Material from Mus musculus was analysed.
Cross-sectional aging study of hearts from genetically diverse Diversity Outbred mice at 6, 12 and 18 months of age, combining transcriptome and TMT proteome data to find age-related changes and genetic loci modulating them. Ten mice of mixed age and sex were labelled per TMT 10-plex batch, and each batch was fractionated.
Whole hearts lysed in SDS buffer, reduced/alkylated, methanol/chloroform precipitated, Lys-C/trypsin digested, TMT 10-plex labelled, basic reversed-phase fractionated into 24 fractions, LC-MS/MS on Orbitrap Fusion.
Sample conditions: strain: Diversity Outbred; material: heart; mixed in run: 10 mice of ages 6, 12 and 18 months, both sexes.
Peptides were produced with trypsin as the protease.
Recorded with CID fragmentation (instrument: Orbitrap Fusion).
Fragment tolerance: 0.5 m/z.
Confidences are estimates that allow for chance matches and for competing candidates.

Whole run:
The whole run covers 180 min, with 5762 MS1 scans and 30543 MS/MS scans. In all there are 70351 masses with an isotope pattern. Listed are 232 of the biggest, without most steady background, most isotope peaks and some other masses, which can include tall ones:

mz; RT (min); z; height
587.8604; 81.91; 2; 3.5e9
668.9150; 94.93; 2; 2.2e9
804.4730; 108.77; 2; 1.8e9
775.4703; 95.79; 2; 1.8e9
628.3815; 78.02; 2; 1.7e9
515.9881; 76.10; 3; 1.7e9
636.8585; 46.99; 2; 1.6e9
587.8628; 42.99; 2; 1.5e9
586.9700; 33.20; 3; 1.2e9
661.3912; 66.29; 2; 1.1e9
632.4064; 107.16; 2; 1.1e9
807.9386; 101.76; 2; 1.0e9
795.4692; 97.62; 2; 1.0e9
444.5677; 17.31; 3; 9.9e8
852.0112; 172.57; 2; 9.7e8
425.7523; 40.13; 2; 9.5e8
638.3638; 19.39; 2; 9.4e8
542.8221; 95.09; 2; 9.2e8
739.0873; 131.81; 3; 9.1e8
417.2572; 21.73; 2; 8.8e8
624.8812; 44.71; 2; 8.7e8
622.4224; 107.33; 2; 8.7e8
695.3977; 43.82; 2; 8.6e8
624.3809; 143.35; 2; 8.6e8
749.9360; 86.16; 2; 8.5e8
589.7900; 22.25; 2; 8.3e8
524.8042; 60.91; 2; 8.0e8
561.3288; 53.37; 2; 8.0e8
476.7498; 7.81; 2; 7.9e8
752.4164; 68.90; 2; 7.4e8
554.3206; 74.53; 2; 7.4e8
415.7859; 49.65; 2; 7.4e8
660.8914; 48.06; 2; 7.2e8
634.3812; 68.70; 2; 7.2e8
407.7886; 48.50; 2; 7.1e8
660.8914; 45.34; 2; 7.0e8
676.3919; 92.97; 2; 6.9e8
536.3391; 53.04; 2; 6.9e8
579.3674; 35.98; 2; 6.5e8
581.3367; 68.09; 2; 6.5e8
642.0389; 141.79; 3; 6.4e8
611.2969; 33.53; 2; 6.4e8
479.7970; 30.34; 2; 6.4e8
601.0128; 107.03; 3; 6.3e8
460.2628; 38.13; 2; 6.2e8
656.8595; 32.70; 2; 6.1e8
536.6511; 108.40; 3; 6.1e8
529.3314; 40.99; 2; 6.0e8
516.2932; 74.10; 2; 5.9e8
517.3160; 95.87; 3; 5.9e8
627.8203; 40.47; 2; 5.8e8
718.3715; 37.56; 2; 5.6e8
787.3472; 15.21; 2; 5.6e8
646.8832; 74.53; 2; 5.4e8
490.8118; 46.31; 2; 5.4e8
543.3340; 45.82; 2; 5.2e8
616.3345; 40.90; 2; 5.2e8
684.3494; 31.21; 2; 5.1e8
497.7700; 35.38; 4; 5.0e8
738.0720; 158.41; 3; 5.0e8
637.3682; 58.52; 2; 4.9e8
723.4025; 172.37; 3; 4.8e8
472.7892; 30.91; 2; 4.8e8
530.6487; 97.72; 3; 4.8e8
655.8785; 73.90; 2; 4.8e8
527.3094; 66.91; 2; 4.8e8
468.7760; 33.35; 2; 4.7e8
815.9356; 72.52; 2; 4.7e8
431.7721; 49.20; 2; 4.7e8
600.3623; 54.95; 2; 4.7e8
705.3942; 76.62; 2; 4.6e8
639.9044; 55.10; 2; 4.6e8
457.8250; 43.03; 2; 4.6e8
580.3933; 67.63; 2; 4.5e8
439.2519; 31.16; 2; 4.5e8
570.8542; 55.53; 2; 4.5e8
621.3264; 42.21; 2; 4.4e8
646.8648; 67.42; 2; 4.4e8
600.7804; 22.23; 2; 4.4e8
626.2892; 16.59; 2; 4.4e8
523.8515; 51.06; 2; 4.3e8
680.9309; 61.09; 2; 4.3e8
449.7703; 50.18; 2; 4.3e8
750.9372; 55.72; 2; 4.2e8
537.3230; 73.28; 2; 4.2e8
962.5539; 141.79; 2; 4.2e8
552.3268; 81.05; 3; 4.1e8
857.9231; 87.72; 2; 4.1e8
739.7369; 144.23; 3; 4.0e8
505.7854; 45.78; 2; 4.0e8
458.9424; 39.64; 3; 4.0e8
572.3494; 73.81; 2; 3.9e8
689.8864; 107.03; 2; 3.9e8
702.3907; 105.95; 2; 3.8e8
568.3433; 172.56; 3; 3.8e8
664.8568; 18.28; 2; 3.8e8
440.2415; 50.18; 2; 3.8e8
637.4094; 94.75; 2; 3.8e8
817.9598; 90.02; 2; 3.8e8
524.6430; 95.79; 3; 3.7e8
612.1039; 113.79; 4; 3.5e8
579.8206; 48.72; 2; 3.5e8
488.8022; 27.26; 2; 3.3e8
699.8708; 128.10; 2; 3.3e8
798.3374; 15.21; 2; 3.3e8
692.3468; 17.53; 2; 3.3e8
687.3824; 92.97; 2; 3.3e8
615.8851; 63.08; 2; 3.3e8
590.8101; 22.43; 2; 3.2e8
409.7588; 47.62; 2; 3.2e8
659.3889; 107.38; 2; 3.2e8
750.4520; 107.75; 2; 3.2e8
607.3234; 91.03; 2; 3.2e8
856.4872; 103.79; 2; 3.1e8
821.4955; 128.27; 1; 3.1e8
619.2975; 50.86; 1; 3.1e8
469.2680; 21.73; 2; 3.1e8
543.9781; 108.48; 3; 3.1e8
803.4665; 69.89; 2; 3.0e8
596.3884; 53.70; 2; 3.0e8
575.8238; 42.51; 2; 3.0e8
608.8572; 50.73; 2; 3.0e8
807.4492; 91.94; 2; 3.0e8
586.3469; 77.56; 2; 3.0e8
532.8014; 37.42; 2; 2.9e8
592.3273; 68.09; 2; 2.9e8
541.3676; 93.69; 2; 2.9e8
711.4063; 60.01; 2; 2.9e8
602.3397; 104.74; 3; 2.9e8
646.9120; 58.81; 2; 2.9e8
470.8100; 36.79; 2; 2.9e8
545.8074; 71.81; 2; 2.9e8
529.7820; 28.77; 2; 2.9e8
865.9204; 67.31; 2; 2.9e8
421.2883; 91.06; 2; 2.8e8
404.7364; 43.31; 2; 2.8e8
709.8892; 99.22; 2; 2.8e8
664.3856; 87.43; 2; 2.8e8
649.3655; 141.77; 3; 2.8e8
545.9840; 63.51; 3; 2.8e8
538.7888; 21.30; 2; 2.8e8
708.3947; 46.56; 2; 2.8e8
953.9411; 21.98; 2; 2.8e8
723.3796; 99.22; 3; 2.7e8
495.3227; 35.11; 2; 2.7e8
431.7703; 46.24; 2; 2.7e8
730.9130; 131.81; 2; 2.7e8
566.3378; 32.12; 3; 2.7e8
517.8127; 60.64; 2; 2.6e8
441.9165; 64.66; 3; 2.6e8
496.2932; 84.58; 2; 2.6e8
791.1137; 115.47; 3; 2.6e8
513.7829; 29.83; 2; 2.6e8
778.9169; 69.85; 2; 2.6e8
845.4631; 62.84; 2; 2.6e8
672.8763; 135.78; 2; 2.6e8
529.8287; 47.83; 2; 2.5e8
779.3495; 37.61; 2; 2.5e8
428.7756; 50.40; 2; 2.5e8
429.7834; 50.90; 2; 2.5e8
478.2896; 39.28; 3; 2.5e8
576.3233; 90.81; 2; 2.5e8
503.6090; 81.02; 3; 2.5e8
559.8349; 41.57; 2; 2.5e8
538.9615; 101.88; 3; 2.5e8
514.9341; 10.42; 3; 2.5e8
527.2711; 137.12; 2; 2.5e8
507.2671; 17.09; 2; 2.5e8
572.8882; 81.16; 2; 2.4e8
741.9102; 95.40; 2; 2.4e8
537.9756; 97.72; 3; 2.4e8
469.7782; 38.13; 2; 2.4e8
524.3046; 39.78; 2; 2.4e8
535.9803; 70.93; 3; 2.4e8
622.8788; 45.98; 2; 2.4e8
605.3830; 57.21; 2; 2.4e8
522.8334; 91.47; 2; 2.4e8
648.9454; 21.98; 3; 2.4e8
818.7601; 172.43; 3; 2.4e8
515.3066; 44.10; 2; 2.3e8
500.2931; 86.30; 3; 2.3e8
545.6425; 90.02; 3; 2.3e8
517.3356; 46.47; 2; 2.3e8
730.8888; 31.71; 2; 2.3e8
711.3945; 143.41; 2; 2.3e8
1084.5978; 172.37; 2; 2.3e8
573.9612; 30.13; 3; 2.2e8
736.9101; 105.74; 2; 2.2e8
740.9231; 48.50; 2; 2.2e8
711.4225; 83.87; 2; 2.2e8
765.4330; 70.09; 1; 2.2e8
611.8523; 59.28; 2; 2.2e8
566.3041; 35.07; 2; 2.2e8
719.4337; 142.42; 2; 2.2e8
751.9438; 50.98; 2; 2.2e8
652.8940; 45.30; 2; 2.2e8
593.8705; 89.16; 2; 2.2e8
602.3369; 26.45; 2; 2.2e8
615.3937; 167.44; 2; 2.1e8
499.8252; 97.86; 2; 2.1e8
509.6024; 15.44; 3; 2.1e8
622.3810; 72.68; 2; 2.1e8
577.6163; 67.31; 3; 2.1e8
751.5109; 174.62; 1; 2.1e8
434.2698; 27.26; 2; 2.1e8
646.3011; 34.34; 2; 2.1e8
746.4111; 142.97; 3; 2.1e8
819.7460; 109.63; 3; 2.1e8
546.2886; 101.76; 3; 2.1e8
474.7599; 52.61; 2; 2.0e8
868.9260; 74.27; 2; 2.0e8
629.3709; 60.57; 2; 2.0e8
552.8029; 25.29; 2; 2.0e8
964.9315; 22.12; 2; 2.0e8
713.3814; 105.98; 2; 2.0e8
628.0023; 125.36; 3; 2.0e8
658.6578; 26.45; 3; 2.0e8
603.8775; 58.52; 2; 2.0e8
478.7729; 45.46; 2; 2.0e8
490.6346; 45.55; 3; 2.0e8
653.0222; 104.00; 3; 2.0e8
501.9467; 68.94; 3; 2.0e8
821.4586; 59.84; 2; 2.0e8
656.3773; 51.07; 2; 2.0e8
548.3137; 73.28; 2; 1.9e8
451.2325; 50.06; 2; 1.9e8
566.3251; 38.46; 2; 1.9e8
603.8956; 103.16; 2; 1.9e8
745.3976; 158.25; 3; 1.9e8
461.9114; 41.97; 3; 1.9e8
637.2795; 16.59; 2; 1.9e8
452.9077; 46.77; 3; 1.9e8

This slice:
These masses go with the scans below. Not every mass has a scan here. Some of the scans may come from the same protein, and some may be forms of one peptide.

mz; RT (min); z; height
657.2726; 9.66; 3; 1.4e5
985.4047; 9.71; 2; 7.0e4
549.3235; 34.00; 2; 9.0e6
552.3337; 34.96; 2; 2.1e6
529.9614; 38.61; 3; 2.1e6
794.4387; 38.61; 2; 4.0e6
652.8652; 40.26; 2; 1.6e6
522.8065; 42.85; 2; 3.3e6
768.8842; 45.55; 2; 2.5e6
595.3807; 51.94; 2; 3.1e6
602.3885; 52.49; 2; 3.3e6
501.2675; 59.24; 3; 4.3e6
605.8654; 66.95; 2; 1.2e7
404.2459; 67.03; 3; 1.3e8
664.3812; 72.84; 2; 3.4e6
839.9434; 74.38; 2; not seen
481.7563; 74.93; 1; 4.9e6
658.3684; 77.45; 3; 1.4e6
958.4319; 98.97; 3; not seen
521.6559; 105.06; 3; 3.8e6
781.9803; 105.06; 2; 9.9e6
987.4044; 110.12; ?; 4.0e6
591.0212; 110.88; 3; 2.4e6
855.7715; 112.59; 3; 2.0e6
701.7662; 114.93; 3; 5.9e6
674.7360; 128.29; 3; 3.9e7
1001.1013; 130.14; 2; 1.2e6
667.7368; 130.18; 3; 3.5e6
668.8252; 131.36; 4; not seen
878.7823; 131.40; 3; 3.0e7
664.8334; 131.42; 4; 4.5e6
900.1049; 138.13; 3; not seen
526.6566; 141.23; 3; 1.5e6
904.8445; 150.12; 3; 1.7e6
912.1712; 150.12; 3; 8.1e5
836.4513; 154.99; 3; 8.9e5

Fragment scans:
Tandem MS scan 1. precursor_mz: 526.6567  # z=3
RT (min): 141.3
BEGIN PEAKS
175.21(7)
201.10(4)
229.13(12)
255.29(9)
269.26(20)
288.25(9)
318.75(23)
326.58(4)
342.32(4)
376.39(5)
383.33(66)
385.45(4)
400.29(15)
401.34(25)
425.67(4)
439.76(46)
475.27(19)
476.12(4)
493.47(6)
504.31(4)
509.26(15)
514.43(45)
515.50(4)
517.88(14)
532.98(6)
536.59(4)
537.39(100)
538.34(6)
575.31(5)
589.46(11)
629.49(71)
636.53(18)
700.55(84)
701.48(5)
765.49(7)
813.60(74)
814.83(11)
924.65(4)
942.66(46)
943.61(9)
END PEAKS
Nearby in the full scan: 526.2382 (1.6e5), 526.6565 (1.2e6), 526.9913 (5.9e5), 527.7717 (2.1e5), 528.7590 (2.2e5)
ID: (tmt)-LGHVELADLLLR (confidence 99%)
Assigned peaks: 537.39 (b3), 700.55 (y6), 813.60 (y7), 629.49 (y5), 383.33 (y3-H2O or b5++), 942.66 (y8), 439.76 (b6++), 514.43 (y4), 401.34 (y3), 318.75 (b4++), 269.26 (b3++), 475.27 (b7++), 636.53 (b4), 400.29 (b2), 589.46 (b9++), 288.25 (y2), 943.61 (y8 isotope), 175.21 (y1), 765.49 (b5), 532.98 (b8++), 538.34 (b3 isotope), 701.48 (y6 isotope), 515.50 (y4 isotope), 924.65 (y8-H2O)

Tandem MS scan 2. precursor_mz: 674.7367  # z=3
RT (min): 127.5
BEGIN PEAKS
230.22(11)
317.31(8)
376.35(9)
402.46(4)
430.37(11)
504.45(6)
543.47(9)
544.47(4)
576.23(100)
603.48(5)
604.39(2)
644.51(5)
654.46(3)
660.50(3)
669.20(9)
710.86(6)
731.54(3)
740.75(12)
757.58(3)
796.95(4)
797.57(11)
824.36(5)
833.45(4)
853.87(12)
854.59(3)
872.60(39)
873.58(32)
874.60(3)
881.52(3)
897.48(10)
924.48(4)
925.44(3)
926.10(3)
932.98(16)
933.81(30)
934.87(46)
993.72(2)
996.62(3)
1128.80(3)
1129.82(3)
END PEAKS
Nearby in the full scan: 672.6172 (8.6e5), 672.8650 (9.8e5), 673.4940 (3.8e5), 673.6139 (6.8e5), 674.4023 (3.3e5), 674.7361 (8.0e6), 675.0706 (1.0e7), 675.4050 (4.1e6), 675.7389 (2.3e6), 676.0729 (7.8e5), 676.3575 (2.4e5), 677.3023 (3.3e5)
ID: (tmt)-SIITLDGGALVQVQK(tmt) with a sodium ion in place of a proton (+21.982 Da) (unlocalised) (confidence 90%)
Assigned peaks: 740.75 (y12++), 853.87 (y14++), 430.37 (b2), 669.20 (precursor-H2O+++), 543.47 (b3), 376.35 (y1), 317.31 (b1), 504.45 (y2), 603.48 (y3), 644.51 (b4), 796.95 (y13++), 402.46 (a2), 544.47 (b3 isotope), 731.54 (y4), 1128.80 (y9), 757.58 (b5), 604.39 (y3 isotope)

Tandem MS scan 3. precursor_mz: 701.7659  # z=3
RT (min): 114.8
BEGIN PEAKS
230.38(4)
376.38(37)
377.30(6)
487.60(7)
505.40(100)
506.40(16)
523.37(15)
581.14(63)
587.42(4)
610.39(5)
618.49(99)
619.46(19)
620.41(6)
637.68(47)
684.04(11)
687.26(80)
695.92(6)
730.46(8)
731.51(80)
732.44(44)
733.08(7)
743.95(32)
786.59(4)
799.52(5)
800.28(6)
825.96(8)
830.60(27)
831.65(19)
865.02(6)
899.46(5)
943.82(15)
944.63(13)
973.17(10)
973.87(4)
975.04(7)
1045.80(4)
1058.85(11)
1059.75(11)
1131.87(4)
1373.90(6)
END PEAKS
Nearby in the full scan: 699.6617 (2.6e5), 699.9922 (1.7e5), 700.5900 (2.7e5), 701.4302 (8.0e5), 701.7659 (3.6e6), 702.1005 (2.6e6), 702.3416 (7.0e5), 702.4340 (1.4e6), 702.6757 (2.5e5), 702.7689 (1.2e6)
ID: (tmt)-K(tmt)LTEDDLVLLEK(tmt) (confidence 99%)
Assigned peaks: 505.40 (y2), 618.49 (y3), 687.26 (b8++), 731.51 (y4), 581.14 (b6++), 637.68 (b7++), 732.44 (y4 isotope), 376.38 (y1), 830.60 (y5), 619.46 (y3 isotope), 506.40 (y2 isotope), 943.82 (y6), 523.37 (b5++), 1058.85 (y7), 695.92 (precursor-H2O+++), 377.30 (y1 isotope), 800.28 (b10++), 1045.80 (b5)

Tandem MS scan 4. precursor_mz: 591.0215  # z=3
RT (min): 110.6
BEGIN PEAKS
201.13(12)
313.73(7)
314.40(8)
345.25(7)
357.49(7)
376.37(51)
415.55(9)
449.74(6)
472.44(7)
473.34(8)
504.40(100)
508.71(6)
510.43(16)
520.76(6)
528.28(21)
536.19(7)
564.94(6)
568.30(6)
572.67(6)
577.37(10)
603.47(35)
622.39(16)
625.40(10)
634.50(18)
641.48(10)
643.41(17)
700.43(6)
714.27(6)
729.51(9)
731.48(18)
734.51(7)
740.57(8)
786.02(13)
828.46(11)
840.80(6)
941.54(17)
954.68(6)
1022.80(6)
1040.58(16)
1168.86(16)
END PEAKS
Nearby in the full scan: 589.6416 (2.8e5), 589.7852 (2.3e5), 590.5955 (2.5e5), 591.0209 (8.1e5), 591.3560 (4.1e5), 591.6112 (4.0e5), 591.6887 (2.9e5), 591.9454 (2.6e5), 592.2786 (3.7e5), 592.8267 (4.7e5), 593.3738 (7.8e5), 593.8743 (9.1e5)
Compared with scan 2, the neutral mass is about 251.15 Da lighter. The peaks in common include that scan's y1, y2, y3 and y4.
ID: SIITLDGGALVQVQK(tmt) (confidence 99%)
Assigned peaks: 504.40 (y2), 376.37 (y1), 603.47 (y3), 528.28 (b5), 634.50 (b13++), 731.48 (y4), 643.41 (b6), 941.54 (b10), 622.39 (y10++), 1040.58 (b11), 510.43 (b5-H2O), 786.02 (y13++), 201.13 (b2), 828.46 (b9), 625.40 (b6-H2O or b13-H2O++), 729.51 (y12++), 472.44 (y6++), 564.94 (y9++), 520.76 (b11++), 700.43 (b7)

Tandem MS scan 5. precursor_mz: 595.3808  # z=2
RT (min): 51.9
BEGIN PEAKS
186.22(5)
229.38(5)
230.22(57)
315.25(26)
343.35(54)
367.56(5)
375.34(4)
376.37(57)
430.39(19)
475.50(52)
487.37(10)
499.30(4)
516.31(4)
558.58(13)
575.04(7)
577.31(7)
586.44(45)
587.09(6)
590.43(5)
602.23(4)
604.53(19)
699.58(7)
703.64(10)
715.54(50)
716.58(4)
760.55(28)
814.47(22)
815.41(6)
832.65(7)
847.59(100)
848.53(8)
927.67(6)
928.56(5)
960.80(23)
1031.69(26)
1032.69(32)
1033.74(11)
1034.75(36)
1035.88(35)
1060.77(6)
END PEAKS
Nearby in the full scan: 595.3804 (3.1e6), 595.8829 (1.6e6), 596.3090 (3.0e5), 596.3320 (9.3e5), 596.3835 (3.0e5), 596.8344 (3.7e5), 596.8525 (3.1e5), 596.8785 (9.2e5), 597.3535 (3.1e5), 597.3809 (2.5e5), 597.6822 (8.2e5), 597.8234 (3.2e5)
ID: (tmt)-ISGVEVK(tmt) (confidence 99%)
Assigned peaks: 847.59 (y6), 376.37 (y1), 343.35 (b1), 475.50 (y2), 715.54 (b5), 760.55 (y5), 315.25 (a1), 814.47 (b6), 430.39 (b2), 604.53 (y3), 703.64 (y4), 487.37 (b3), 848.53 (y6 isotope), 815.41 (b6 isotope), 716.58 (b5 isotope)

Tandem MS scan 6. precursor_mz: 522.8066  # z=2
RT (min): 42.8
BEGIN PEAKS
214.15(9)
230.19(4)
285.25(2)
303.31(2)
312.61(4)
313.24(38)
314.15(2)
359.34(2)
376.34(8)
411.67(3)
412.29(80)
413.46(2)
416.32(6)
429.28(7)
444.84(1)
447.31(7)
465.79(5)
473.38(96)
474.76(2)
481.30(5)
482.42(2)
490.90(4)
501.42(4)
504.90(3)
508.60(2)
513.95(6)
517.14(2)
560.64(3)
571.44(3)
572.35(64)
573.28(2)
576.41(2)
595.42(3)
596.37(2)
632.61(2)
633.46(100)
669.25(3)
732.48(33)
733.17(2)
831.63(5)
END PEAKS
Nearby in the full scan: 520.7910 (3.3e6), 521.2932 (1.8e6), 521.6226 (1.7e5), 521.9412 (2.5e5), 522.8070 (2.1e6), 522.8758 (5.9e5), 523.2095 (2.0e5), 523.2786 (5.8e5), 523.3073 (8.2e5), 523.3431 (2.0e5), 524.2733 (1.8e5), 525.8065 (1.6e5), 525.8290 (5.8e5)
ID: unknown

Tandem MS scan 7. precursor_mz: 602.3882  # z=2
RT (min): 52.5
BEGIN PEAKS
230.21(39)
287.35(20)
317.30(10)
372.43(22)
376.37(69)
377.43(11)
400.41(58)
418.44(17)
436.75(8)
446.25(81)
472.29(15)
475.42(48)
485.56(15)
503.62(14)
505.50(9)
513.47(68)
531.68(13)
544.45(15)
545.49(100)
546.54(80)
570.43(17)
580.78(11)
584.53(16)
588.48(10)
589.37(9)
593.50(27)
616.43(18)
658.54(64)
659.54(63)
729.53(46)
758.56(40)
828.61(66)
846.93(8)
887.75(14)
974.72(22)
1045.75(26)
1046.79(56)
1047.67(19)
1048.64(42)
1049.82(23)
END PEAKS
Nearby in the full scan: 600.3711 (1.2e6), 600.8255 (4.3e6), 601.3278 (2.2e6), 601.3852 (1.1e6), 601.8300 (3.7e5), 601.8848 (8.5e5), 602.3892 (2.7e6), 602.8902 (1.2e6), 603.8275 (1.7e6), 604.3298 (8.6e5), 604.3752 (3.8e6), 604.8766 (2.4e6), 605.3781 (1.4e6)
ID: (tmt)-SEVLAVK(tmt) (confidence 99%)
Assigned peaks: 545.49 (b3), 446.25 (b2), 376.37 (y1), 828.61 (b6), 658.54 (b4), 659.54 (y4), 475.42 (y2), 729.53 (b5), 758.56 (y5), 593.50 (precursor-H2O++), 418.44 (a2), 887.75 (y6), 377.43 (y1 isotope), 317.30 (b1)

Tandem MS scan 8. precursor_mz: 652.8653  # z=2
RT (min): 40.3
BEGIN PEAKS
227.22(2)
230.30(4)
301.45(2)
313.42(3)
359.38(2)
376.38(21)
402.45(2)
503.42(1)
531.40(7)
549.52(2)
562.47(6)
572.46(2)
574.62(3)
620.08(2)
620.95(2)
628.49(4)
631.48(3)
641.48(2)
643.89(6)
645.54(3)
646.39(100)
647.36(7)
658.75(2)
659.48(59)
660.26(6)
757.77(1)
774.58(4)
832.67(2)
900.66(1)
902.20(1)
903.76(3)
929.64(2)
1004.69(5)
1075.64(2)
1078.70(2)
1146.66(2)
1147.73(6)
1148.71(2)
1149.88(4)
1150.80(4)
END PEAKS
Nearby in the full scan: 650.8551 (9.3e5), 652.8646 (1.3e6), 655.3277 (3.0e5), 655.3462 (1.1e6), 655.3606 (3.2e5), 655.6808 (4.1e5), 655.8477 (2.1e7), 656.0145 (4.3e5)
ID: (tmt)-ATEDPWK(tmt) (confidence 99%)
Assigned peaks: 646.39 (b4), 659.48 (y3), 376.38 (y1), 531.40 (b3), 647.36 (b4 isotope), 643.89 (precursor-H2O++), 562.47 (y2), 1004.69 (y6), 774.58 (y4), 628.49 (b4-H2O), 641.48 (y3-H2O), 301.45 (b1), 929.64 (b6), 503.42 (a3)

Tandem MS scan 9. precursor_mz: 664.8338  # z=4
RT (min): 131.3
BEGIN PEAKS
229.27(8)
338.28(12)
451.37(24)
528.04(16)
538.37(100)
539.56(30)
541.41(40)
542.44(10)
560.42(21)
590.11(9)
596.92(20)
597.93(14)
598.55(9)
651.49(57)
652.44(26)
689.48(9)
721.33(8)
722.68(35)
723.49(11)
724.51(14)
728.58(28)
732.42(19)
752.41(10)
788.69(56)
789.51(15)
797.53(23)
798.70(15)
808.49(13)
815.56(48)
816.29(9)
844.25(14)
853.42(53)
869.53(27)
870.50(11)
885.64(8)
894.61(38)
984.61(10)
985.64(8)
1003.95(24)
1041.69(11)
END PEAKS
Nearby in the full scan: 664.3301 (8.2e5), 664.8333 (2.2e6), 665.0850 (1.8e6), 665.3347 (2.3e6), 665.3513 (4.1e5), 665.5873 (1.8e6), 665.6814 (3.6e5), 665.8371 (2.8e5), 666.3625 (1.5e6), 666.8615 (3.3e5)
ID: unassigned

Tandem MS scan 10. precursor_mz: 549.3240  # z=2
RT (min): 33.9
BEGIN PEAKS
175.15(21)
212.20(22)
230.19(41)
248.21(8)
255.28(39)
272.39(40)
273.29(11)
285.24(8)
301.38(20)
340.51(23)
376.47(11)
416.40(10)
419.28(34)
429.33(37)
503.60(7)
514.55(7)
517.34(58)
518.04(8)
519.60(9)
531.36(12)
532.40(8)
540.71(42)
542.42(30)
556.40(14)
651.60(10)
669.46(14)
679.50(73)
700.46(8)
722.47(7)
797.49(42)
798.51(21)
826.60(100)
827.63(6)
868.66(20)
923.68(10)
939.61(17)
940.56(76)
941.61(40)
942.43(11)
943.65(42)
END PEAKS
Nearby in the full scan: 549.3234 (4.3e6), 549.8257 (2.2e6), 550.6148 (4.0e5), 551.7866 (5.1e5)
ID: (tmt)-AQIHFPR (confidence 99%)
Assigned peaks: 826.60 (b5), 679.50 (b4), 540.71 (precursor-H2O++), 797.49 (y6), 272.39 (y2), 429.33 (b2), 419.28 (y3), 542.42 (b3), 340.51 (b4++), 798.51 (y6 isotope), 175.15 (y1), 301.38 (b1), 556.40 (y4), 669.46 (y5), 923.68 (b6), 514.55 (a3), 827.63 (b5 isotope)

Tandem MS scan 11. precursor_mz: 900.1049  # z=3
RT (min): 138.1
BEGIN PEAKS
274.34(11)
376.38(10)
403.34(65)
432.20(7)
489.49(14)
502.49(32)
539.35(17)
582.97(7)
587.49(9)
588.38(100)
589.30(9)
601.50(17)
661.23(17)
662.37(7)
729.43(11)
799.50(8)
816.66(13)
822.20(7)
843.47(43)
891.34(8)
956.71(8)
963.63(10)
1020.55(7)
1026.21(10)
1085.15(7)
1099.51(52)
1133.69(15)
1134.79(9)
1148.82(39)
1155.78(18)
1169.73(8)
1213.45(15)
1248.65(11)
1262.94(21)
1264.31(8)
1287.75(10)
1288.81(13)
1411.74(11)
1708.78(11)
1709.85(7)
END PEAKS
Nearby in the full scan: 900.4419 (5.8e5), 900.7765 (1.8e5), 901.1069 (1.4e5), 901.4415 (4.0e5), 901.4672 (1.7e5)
ID: (tmt)-AMGVPMM(ox)GLDYSDEINQVVEVR (confidence 80%) or (tmt)-AMGVPM(ox)MGLDYSDEINQVVEVR (confidence 20%)
Assigned peaks (first sequence): 588.38 (b4), 403.34 (y3), 843.47 (y7), 1148.82 (b19++), 502.49 (y4), 1262.94 (b21++), 601.50 (y5), 1213.45 (b20++), 1133.69 (b9), 489.49 (b3), 816.66 (b6), 1248.65 (b10), 729.43 (y6), 1411.74 (b11), 274.34 (y2), 1287.75 (y11), 963.63 (b7), 589.30 (b4 isotope), 1134.79 (b9 isotope), 956.71 (y8), 1020.55 (b8), 432.20 (b2)

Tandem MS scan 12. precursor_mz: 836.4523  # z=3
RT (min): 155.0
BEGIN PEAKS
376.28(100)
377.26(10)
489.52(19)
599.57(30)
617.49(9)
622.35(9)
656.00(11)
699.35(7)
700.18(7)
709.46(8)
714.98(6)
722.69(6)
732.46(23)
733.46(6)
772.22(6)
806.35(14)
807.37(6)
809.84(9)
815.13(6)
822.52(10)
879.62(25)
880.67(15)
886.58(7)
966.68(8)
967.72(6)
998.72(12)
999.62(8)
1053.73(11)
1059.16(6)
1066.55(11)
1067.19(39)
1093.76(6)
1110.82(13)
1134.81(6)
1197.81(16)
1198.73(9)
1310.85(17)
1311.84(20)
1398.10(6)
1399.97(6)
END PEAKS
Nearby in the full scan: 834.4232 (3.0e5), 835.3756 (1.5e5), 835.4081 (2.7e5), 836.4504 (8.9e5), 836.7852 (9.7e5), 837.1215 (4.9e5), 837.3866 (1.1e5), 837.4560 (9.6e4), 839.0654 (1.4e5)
ID: (tmt)-YSLEYIQALSGSSFDQIK(tmt) (confidence 99%)
Assigned peaks: 376.28 (y1), 599.57 (y9++ or y3-H2O), 879.62 (y5), 732.46 (y4), 489.52 (y2), 1310.85 (y10 or b9), 1197.81 (b8 or y9), 880.67 (y5 isotope), 1110.82 (y8), 998.72 (b6), 1066.55 (b17++), 656.00 (y10++ or b9++), 1053.73 (y7), 377.26 (y1 isotope), 617.49 (y3), 966.68 (y6), 999.62 (b6 isotope), 733.46 (y4 isotope), 967.72 (y6 isotope), 1093.76 (y8-NH3), 722.69 (b4), 815.13 (b13++)

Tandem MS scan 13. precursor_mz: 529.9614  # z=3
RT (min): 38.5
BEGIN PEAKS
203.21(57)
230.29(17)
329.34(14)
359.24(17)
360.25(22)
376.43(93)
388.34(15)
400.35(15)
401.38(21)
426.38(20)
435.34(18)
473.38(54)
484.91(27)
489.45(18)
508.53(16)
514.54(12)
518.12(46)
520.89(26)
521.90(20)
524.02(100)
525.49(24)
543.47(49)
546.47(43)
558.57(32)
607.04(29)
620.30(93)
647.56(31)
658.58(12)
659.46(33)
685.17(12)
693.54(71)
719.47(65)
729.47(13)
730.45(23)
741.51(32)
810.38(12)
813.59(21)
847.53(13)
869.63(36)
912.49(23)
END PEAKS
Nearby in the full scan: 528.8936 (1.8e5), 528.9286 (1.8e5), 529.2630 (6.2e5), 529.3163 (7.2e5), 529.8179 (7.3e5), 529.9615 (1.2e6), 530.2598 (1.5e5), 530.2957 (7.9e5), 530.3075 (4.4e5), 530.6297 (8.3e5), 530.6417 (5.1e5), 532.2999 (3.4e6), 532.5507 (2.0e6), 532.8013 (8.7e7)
ID: (tmt)-VLTPTQVM(ox)NRPS (confidence 99%)
Assigned peaks: 620.30 (y5), 693.54 (b10++), 719.47 (y6), 203.21 (y2), 473.38 (y4), 543.47 (b3), 869.63 (b6), 741.51 (b5), 558.57 (b8++), 484.91 (b7++), 525.49 (b3-H2O), 360.25 (y6++), 426.38 (b6-H2O++), 435.34 (b6++), 359.24 (y3), 329.34 (b1), 847.53 (y7), 514.54 (y9-H2O++)

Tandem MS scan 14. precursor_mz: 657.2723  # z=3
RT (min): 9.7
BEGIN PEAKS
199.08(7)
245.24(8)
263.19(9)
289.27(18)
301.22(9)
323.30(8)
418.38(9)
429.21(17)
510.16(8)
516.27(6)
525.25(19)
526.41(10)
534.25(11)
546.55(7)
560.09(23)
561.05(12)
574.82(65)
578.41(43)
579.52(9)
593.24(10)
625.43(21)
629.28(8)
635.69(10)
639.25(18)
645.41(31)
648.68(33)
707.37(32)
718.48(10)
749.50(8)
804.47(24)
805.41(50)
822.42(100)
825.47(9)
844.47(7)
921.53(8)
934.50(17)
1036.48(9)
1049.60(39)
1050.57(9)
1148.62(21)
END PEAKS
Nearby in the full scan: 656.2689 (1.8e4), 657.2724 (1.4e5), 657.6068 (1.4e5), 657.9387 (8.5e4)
ID: (tmt)-AAGSEC(cam)EDVDEC(cam)ENR (confidence 99%)
Assigned peaks: 822.42 (y6), 574.82 (b9++), 805.41 (b6), 578.41 (y4), 1049.60 (b8), 707.37 (y5), 645.41 (b5), 804.47 (y6-H2O), 1148.62 (b9), 525.25 (b8++), 289.27 (y2), 429.21 (b3), 934.50 (b7), 301.22 (b1), 418.38 (y3), 579.52 (y4 isotope), 1036.48 (y8), 1050.57 (b8 isotope), 921.53 (y7), 323.30 (b5++)

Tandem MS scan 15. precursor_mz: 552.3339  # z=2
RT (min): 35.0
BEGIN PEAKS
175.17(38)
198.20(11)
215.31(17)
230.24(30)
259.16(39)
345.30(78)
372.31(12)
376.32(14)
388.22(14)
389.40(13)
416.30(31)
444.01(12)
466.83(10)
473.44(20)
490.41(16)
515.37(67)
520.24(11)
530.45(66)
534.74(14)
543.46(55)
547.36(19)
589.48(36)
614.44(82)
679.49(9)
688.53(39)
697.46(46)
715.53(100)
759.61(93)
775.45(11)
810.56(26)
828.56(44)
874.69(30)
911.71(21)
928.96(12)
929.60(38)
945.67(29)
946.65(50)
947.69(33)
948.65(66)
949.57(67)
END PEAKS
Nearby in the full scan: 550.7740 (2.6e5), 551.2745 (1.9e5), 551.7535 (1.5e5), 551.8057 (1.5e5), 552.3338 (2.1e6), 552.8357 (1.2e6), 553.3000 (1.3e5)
ID: (tmt)-DAVVTITR (confidence 99%)
Assigned peaks: 715.53 (b5), 759.61 (y7), 614.44 (b4), 345.30 (b1), 515.37 (b3), 543.46 (precursor-H2O++), 697.46 (b5-H2O), 828.56 (b6), 688.53 (y6), 175.17 (y1), 929.60 (b7), 589.48 (y5), 416.30 (b2), 810.56 (b6-H2O), 911.71 (b7-H2O), 490.41 (y4), 388.22 (a2), 372.31 (y3-NH3)

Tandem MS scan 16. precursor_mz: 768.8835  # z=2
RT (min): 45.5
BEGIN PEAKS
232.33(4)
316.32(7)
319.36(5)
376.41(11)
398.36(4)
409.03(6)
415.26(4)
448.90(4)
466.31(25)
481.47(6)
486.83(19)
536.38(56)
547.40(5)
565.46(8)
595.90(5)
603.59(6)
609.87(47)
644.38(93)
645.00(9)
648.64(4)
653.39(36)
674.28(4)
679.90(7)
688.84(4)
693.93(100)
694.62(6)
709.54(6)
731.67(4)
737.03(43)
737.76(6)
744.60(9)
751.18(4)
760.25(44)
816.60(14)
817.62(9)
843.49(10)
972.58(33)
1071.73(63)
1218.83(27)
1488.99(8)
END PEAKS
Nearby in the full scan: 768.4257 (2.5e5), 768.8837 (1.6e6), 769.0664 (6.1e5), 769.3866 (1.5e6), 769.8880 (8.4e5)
ID: (tmt)-NHYQAEVFSVN (confidence 99%)
Assigned peaks: 644.38 (b3), 1071.73 (b7), 536.38 (b7++), 609.87 (b8++), 760.25 (precursor-H2O++), 653.39 (b9++), 972.58 (b6), 1218.83 (b8), 466.31 (y4), 486.83 (b6++), 843.49 (b5), 744.60 (a4), 565.46 (y5), 316.32 (a1), 481.47 (b2), 547.40 (y5-H2O), 319.36 (y3), 232.33 (y2)

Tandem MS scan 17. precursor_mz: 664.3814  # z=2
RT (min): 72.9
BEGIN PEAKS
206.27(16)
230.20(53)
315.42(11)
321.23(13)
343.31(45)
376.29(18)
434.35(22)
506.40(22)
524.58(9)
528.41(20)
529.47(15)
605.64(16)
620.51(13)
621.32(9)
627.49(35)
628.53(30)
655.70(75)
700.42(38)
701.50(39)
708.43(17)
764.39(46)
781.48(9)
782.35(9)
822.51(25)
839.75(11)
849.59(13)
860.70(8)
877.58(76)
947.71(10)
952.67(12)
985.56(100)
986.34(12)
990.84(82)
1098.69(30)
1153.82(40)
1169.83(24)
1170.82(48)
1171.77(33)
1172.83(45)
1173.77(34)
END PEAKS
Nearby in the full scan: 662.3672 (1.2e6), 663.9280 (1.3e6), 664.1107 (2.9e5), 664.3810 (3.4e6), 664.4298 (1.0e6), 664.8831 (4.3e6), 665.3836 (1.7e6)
ID: (tmt)-LYNSGLLYR (confidence 99%)
Assigned peaks: 985.56 (y8), 877.58 (b6), 655.70 (precursor-H2O++), 764.39 (b5), 343.31 (b1), 1153.82 (b8), 822.51 (y7), 434.35 (y3-NH3), 506.40 (b2), 708.43 (y6), 849.59 (a6), 620.51 (b3), 321.23 (y2-NH3), 315.42 (a1)

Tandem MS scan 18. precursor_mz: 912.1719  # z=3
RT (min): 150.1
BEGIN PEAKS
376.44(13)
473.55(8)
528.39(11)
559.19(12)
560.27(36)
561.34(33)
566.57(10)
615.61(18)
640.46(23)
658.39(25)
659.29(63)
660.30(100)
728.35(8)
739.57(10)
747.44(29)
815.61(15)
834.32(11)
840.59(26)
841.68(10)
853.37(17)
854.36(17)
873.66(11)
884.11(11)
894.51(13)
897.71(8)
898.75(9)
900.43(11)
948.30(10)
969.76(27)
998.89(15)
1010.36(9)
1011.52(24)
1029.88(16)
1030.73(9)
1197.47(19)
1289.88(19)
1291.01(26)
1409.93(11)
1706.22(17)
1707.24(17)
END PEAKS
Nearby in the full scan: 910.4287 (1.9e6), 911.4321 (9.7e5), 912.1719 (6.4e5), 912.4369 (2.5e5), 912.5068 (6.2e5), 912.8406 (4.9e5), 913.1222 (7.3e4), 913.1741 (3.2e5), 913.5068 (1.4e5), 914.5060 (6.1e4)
ID: (tmt)-LGQSVTTIPTVGFNVETVTYK(tmt) with a sodium ion in place of a proton (+21.982 Da) (unlocalised) (confidence 40%)
Assigned peaks: 840.59 (y5), 1011.52 (y16++), 640.46 (y3), 615.61 (b4), 853.37 (y13++), 1707.24 (y13 isotope), 1706.22 (y13), 1029.88 (b8), 998.89 (b17++), 815.61 (b6), 376.44 (y1), 528.39 (b3), 739.57 (y4), 841.68 (y5 isotope), 948.30 (b16++), 1030.73 (b8 isotope), 898.75 (b7-H2O)

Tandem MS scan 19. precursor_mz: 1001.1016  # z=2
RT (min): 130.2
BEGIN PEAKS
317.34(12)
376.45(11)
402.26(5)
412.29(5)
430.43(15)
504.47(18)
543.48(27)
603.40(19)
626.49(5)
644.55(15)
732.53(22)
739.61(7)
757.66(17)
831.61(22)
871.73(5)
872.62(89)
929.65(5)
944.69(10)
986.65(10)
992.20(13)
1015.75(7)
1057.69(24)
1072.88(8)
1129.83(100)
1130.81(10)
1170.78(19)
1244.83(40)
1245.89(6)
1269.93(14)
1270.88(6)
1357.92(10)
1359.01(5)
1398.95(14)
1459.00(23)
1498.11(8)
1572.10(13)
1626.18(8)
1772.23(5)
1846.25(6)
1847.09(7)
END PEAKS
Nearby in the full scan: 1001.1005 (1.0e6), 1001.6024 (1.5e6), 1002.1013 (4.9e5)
Against scan 4, the neutral mass is about 230.15 Da heavier. Recurring here: that scan's y1, y2 and y3.
ID: (tmt)-SIITLDGGALVQ(deam)VQK(tmt) (confidence 99%)
Assigned peaks: 1129.83 (y9), 872.62 (b6), 1244.83 (y10), 543.48 (b3), 1057.69 (b9), 1459.00 (y12), 732.53 (y4), 831.61 (y5), 603.40 (y3), 1170.78 (b10), 504.47 (y2), 757.66 (b5), 430.43 (b2), 644.55 (b4), 1398.95 (b12), 1269.93 (b11), 1572.10 (y13), 992.20 (precursor-H2O++), 317.34 (b1), 376.45 (y1), 1357.92 (y11), 944.69 (y6), 986.65 (b8), 1130.81 (y9 isotope), 1626.18 (b14), 1072.88 (y8), 1498.11 (b13), 739.61 (b5-H2O), 1015.75 (y7), 1270.88 (b11 isotope), 1245.89 (y10 isotope), 412.29 (b2-H2O), 1359.01 (y11 isotope), 626.49 (b4-H2O), 929.65 (b7)

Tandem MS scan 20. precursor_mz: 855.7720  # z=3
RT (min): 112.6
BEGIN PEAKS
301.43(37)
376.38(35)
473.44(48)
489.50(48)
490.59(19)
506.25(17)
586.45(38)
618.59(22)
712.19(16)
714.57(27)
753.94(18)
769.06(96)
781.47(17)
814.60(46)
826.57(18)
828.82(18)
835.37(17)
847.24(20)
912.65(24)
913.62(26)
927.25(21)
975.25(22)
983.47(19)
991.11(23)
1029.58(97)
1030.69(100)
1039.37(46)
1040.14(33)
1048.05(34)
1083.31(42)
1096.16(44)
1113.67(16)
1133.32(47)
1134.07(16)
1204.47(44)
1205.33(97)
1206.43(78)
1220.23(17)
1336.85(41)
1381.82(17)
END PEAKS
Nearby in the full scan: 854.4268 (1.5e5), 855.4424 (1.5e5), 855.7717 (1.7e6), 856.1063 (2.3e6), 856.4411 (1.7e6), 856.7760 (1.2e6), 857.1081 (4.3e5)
ID: unidentified

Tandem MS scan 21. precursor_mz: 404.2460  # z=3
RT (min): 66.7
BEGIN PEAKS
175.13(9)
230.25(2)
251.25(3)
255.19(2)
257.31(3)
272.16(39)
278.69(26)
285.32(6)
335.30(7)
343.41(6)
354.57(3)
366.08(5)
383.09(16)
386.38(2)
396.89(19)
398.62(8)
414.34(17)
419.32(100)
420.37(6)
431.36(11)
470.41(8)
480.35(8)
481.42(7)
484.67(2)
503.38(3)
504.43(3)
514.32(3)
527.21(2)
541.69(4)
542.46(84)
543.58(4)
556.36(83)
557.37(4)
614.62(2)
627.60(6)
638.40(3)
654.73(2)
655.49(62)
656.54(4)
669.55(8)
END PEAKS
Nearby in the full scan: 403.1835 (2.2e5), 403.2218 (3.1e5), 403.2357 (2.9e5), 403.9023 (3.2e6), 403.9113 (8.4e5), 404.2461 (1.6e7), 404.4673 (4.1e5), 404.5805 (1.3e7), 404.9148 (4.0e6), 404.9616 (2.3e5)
Relative to scan 10, this peptide measures about 113.08 Da heavier. Recurring here: scan 10's y1, y2, y3, y4 and y5. Shifted by that mass, divided by the ion's charge: that scan's b1 to 414.34 (b2 here), b2 to 542.46 (b3 here), b3 to 655.49 (b4 here), b4++ to 396.89 (b5++ here).
ID: (tmt)-LAQIHFPR (confidence 99%)
Assigned peaks: 419.32 (y3), 542.46 (b3), 556.36 (y4), 655.49 (b4), 272.16 (y2), 278.69 (y4++), 396.89 (b5++), 414.34 (b2), 175.13 (y1), 398.62 (precursor-H2O+++), 470.41 (b6++), 669.55 (y5), 335.30 (y5++), 343.41 (b1), 420.37 (y3 isotope), 656.54 (b4 isotope), 543.58 (b3 isotope), 557.37 (y4 isotope), 514.32 (a3), 255.19 (y2-NH3), 386.38 (a2)

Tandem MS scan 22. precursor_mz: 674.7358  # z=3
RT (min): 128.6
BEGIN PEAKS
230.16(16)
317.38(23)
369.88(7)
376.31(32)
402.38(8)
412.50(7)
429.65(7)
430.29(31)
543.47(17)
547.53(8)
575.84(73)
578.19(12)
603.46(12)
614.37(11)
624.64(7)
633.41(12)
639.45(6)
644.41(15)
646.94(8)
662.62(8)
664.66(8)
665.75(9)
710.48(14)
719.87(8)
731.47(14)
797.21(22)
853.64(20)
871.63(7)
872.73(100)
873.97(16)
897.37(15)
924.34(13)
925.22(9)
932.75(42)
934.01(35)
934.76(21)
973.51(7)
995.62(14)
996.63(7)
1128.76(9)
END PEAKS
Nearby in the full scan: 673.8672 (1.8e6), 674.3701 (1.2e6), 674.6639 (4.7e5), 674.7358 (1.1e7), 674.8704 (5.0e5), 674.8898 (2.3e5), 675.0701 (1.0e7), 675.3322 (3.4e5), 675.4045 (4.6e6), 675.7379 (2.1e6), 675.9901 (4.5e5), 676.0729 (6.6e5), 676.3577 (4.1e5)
ID: no confident match

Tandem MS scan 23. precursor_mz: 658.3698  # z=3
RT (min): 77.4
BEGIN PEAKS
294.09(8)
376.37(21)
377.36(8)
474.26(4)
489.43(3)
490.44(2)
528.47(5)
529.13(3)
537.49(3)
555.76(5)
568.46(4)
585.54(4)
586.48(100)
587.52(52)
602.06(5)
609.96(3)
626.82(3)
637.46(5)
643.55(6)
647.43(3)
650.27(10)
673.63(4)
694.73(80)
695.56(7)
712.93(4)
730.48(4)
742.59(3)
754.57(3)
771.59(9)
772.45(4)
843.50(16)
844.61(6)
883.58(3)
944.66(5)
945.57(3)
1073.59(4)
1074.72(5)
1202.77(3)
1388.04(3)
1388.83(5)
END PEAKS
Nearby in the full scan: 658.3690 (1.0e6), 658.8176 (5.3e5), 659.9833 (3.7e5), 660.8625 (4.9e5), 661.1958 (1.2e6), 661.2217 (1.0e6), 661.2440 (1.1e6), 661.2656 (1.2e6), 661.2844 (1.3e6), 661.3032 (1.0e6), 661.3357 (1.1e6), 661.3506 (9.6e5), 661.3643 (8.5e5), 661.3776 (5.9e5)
ID: (tmt)-GADLSGITEENAPLK(tmt) (confidence 99%)
Assigned peaks: 586.48 (y3), 694.73 (y11++ or b12++), 587.52 (y3 isotope), 376.37 (y1), 843.50 (b7), 771.59 (y5), 844.61 (b7 isotope), 528.47 (b9-H2O++), 602.06 (b10++), 944.66 (b8), 730.48 (b6), 1073.59 (b9), 772.45 (y5 isotope), 945.57 (b8 isotope), 754.57 (y5-NH3), 489.43 (y2), 537.49 (b9++), 1202.77 (b10), 883.58 (y6-NH3)

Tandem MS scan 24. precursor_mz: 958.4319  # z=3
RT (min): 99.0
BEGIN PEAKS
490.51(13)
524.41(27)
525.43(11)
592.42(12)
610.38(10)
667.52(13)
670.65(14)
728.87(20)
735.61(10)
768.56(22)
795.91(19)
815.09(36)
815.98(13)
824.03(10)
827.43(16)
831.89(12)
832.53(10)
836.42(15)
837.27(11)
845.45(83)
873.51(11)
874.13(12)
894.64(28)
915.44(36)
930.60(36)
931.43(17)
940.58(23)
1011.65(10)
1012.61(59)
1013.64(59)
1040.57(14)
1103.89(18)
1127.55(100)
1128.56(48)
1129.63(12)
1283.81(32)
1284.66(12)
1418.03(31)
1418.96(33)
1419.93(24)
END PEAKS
ID: (tmt)-YMPGSAGM(ox)DTTMTGVDPFTGNSAYR isolated at M+1 (confidence 45%) or (tmt)-YMPGSAGMDTTM(ox)TGVDPFTGNSAYR isolated at M+1 (confidence 20%) or (tmt)-YMP(ox)GSAGMDTTMTGVDPFTGNSAYR isolated at M+1 (confidence 15%) or (tmt)-YM(ox)PGSAGMDTTMTGVDPFTGNSAYR isolated at M+1 (confidence 5%)
Assigned peaks (first sequence): 1127.55 (y10), 1012.61 (y9), 1128.56 (y10 isotope), 815.09 (b14-H2O++), 915.44 (y8), 1283.81 (y12), 524.41 (b2), 768.56 (y7), 1103.89 (b19++), 836.42 (b6), 1040.57 (b8), 667.52 (y6), 592.42 (y5-H2O), 1284.66 (y12 isotope), 525.43 (b2 isotope), 873.51 (b15++), 610.38 (y5), 824.03 (b14++)

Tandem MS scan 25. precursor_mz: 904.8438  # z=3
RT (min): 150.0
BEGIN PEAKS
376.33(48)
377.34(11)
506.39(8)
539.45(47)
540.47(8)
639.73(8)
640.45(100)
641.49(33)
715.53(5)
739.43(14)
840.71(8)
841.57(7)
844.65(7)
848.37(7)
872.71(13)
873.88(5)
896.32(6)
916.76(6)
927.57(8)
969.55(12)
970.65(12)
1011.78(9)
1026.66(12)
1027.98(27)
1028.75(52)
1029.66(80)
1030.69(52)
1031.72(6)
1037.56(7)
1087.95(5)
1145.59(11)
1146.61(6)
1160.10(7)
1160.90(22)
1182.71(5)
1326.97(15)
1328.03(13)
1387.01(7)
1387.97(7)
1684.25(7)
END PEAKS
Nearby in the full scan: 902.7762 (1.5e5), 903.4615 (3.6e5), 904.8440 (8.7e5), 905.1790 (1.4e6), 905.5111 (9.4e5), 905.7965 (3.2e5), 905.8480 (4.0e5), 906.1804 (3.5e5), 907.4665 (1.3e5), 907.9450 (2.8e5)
ID: (tmt)-LGQSVTTIPTVGFNVETVTYK(tmt) (confidence 99%)
Assigned peaks: 640.45 (y3), 1029.66 (b8), 1030.69 (b8 isotope), 376.33 (y1), 539.45 (y2), 641.49 (y3 isotope), 1027.98 (b18-H2O++), 1326.97 (b11), 739.43 (y4), 1328.03 (b11 isotope), 872.71 (b15++), 969.55 (y6), 377.34 (y1 isotope), 1011.78 (b8-H2O), 840.71 (y5), 540.47 (y2 isotope), 1387.97 (y10 isotope), 1037.56 (b18++), 1160.10 (b20-H2O++), 1387.01 (y10), 916.76 (b7), 1087.95 (b19++), 1182.71 (y8)

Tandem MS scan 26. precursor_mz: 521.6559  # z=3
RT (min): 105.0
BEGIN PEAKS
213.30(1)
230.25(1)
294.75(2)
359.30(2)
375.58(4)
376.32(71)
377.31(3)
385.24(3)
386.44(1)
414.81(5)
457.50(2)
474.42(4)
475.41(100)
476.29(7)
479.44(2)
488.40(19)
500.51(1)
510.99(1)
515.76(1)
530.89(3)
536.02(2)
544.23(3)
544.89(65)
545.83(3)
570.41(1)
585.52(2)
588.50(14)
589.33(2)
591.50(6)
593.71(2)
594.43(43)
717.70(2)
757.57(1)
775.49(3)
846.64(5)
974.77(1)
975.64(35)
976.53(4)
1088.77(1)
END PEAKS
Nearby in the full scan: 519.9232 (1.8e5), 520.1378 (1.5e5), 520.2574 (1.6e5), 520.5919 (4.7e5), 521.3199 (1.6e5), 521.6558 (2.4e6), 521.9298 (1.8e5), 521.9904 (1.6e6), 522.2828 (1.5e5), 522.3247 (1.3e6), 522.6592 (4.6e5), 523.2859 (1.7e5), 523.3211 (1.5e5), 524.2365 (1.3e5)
ID: (tmt)-IFTPSAEIVK(tmt) (confidence 99%)
Assigned peaks: 475.41 (y2), 376.32 (y1), 544.89 (b8++), 594.43 (b9++), 975.64 (b7), 488.40 (b7++), 588.50 (y3), 476.29 (y2 isotope), 591.50 (b3), 414.81 (b6-H2O++), 846.64 (b6), 976.53 (b7 isotope), 775.49 (b5), 377.31 (y1 isotope), 457.50 (y2-H2O), 479.44 (b7-H2O++), 589.33 (y3 isotope), 1088.77 (b8)

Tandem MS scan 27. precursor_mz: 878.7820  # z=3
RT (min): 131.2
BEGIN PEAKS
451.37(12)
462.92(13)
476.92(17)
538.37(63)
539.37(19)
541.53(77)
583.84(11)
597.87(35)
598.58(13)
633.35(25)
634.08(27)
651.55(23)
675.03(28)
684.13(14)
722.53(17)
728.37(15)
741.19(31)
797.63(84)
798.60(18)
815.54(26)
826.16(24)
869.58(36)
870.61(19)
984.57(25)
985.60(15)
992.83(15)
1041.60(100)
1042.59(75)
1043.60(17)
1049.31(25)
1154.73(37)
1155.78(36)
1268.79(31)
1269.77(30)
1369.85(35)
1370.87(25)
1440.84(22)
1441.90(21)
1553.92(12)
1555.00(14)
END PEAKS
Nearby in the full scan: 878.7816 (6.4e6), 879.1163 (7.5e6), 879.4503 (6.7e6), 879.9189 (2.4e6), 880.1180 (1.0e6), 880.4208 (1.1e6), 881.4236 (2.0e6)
ID: (tmt)-DQSPASHEIATNLGDFAISLYR (confidence 99%)
Assigned peaks: 1041.60 (y9), 797.63 (b13++), 541.53 (b8++), 1042.59 (y9 isotope), 538.37 (y4), 1154.73 (y10), 869.58 (y7), 1369.85 (y12), 597.87 (b9++), 1268.79 (y11), 741.19 (b12++), 1269.77 (y11 isotope), 675.03 (b11-H2O++), 815.54 (b6), 1370.87 (y12 isotope), 984.57 (y8), 1049.31 (b18++), 826.16 (b14++), 651.55 (y5), 1440.84 (y13), 1441.90 (y13 isotope), 539.37 (y4 isotope), 870.61 (y7 isotope), 476.92 (b7++), 722.53 (y6), 728.37 (b5), 992.83 (b17++), 985.60 (y8 isotope), 684.13 (b11++), 1555.00 (y14 isotope), 1553.92 (y14), 451.37 (y3)

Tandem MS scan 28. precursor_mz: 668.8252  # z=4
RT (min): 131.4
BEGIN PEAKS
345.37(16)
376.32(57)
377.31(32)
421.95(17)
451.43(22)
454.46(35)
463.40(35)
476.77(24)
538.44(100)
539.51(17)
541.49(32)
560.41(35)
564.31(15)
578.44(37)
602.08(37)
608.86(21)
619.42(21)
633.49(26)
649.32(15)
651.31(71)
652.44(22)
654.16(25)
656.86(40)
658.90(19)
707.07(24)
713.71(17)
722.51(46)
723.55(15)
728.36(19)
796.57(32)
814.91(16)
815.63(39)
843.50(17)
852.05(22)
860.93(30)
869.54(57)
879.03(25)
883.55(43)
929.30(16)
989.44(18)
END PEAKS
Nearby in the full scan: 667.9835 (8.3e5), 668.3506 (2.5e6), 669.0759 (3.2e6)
Relative to scan 27, this peptide measures about 37.95 Da heavier. The peaks in common include that scan's b6, b7++, b8++, y3, y4, y5, y6 and y7.
ID: (tmt)-DQSPASHEIATNLGDFAISLYR, carrying a calcium ion in place of two protons (+37.947 Da) at an undetermined site (confidence 90%)
Assigned peaks: 538.44 (y4), 651.31 (y5), 869.54 (y7), 722.51 (y6), 815.63 (b6), 560.41 (b3), 796.57 (y14++), 541.49 (b8++), 860.93 (y15++), 633.49 (b10++ or y5-H2O), 654.16 (y11++), 476.77 (b7++), 652.44 (y5 isotope), 852.05 (y15-H2O++), 451.43 (y3), 728.36 (b5), 539.51 (y4 isotope), 345.37 (b1), 723.55 (y6 isotope), 649.32 (y17+++)

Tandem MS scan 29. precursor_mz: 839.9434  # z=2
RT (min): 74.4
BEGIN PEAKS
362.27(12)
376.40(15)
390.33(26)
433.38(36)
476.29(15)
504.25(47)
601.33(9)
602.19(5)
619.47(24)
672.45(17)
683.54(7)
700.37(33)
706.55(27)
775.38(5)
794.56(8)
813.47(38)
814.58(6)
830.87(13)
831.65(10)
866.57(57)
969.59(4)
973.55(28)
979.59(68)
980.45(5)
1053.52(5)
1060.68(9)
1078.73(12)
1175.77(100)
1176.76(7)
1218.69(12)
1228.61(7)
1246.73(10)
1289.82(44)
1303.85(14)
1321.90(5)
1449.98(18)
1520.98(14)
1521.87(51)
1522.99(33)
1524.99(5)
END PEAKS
ID: (tmt)-C(cam)NPVLC(cam)SWGK(tmt) (confidence 99%)
Assigned peaks: 1175.77 (y8), 979.59 (y6), 866.57 (y5), 504.25 (b2), 1289.82 (y9), 813.47 (b5), 433.38 (y2), 700.37 (b4), 973.55 (b6), 706.55 (y4), 390.33 (b1), 619.47 (y3), 672.45 (a4), 476.29 (a2), 376.40 (y1), 1303.85 (b9), 830.87 (precursor-H2O++), 362.27 (a1), 1078.73 (y7), 1218.69 (a8), 1246.73 (b8), 601.33 (b3), 1060.68 (b7 or y7-H2O), 1176.76 (y8 isotope), 1228.61 (b8-H2O), 683.54 (b4-NH3), 814.58 (b5 isotope), 980.45 (y6 isotope)

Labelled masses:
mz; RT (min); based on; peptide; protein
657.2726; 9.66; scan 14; (tmt)-AAGSEC(cam)EDVDEC(cam)ENR; Ltbp4
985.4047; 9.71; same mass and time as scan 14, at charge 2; (tmt)-AAGSEC(cam)EDVDEC(cam)ENR; Ltbp4
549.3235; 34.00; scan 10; (tmt)-AQIHFPR; Serpina1a (or a close relative)
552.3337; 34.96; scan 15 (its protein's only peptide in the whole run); (tmt)-DAVVTITR; Abca9 (rests on one peptide)
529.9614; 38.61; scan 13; (tmt)-VLTPTQVM(ox)NRPS; Pebp1
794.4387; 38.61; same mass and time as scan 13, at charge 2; (tmt)-VLTPTQVM(ox)NRPS; Pebp1
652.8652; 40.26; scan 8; (tmt)-ATEDPWK(tmt); Esd
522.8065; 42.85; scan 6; no label; -
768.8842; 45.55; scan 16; (tmt)-NHYQAEVFSVN; Serpina1a (or a close relative)
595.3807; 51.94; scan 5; (tmt)-ISGVEVK(tmt); Vps13d
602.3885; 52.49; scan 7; (tmt)-SEVLAVK(tmt); Vps13d
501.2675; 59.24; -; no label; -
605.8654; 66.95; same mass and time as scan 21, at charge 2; (tmt)-LAQIHFPR; Serpina1a (or a close relative)
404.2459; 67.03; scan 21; (tmt)-LAQIHFPR; Serpina1a (or a close relative)
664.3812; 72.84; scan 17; (tmt)-LYNSGLLYR; Vars2
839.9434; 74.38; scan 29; (tmt)-C(cam)NPVLC(cam)SWGK(tmt); Esd
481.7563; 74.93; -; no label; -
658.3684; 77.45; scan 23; (tmt)-GADLSGITEENAPLK(tmt); Serpina1a (or a close relative)
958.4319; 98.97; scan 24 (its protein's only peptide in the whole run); (tmt)-YMPGSAGM(ox)DTTMTGVDPFTGNSAYR isolated at M+1 (site uncertain); Plaa (rests on one peptide)
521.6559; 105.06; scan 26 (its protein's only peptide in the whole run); (tmt)-IFTPSAEIVK(tmt); Pnpt1 (rests on one peptide)
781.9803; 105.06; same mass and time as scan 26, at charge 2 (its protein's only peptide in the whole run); (tmt)-IFTPSAEIVK(tmt); Pnpt1 (rests on one peptide)
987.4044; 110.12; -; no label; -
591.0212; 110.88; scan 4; SIITLDGGALVQVQK(tmt); Fabp4
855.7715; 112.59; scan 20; no label; -
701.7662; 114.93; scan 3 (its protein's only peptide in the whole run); (tmt)-K(tmt)LTEDDLVLLEK(tmt); Plaa (rests on one peptide)
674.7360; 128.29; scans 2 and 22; (tmt)-SIITLDGGALVQVQK(tmt) plus a sodium ion in place of a proton (+21.982 Da), site not determined; Fabp4
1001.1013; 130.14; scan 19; (tmt)-SIITLDGGALVQ(deam)VQK(tmt); Fabp4
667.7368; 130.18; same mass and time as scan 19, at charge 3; (tmt)-SIITLDGGALVQ(deam)VQK(tmt); Fabp4
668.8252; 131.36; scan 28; (tmt)-DQSPASHEIATNLGDFAISLYR, carrying a calcium ion in place of two protons (+37.947 Da) at an undetermined site; Serpina1a (or a close relative)
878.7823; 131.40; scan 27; (tmt)-DQSPASHEIATNLGDFAISLYR; Serpina1a (or a close relative)
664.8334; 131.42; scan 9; no label; -
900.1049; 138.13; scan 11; (tmt)-AMGVPMM(ox)GLDYSDEINQVVEVR (site uncertain); Pzp
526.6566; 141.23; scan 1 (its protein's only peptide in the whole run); (tmt)-LGHVELADLLLR; Asb10 (rests on one peptide)
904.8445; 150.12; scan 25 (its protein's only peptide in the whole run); (tmt)-LGQSVTTIPTVGFNVETVTYK(tmt); Arf6 (rests on one peptide)
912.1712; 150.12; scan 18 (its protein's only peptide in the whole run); (tmt)-LGQSVTTIPTVGFNVETVTYK(tmt) with a sodium ion in place of a proton (+21.982 Da) (unlocalised) (only a guess); Arf6, if the peptide is right (rests on one peptide)
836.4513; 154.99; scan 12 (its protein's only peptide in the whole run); (tmt)-YSLEYIQALSGSSFDQIK(tmt); Uros (rests on one peptide)

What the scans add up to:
- Scans 3 and 24: 2 peptides of Phospholipase A-2-activating protein (Plaa, P27612). These scans cover residues 500-524 and 567-578 of its 794 residues.
- Scans 5 and 7: 2 peptides of Vacuolar protein sorting 13D (Vps13d, B1ART2). These scans cover residues 2702-2708 and 4352-4358 of its 4390 residues.
- Scans 8 and 29: 2 peptides of S-formylglutathione hydrolase (Esd, Q9R0P3). These scans cover residues 109-115 and 176-185 of its 282 residues.
- Scans 10, 16, 21, 23, 27 and 28: 5 peptides of Alpha-1-antitrypsin 1-1 (Serpina1a, P07758). These scans cover residues 36-57, 154-164, 301-308 and 333-347 of its 413 residues. Each could also come from a close relative.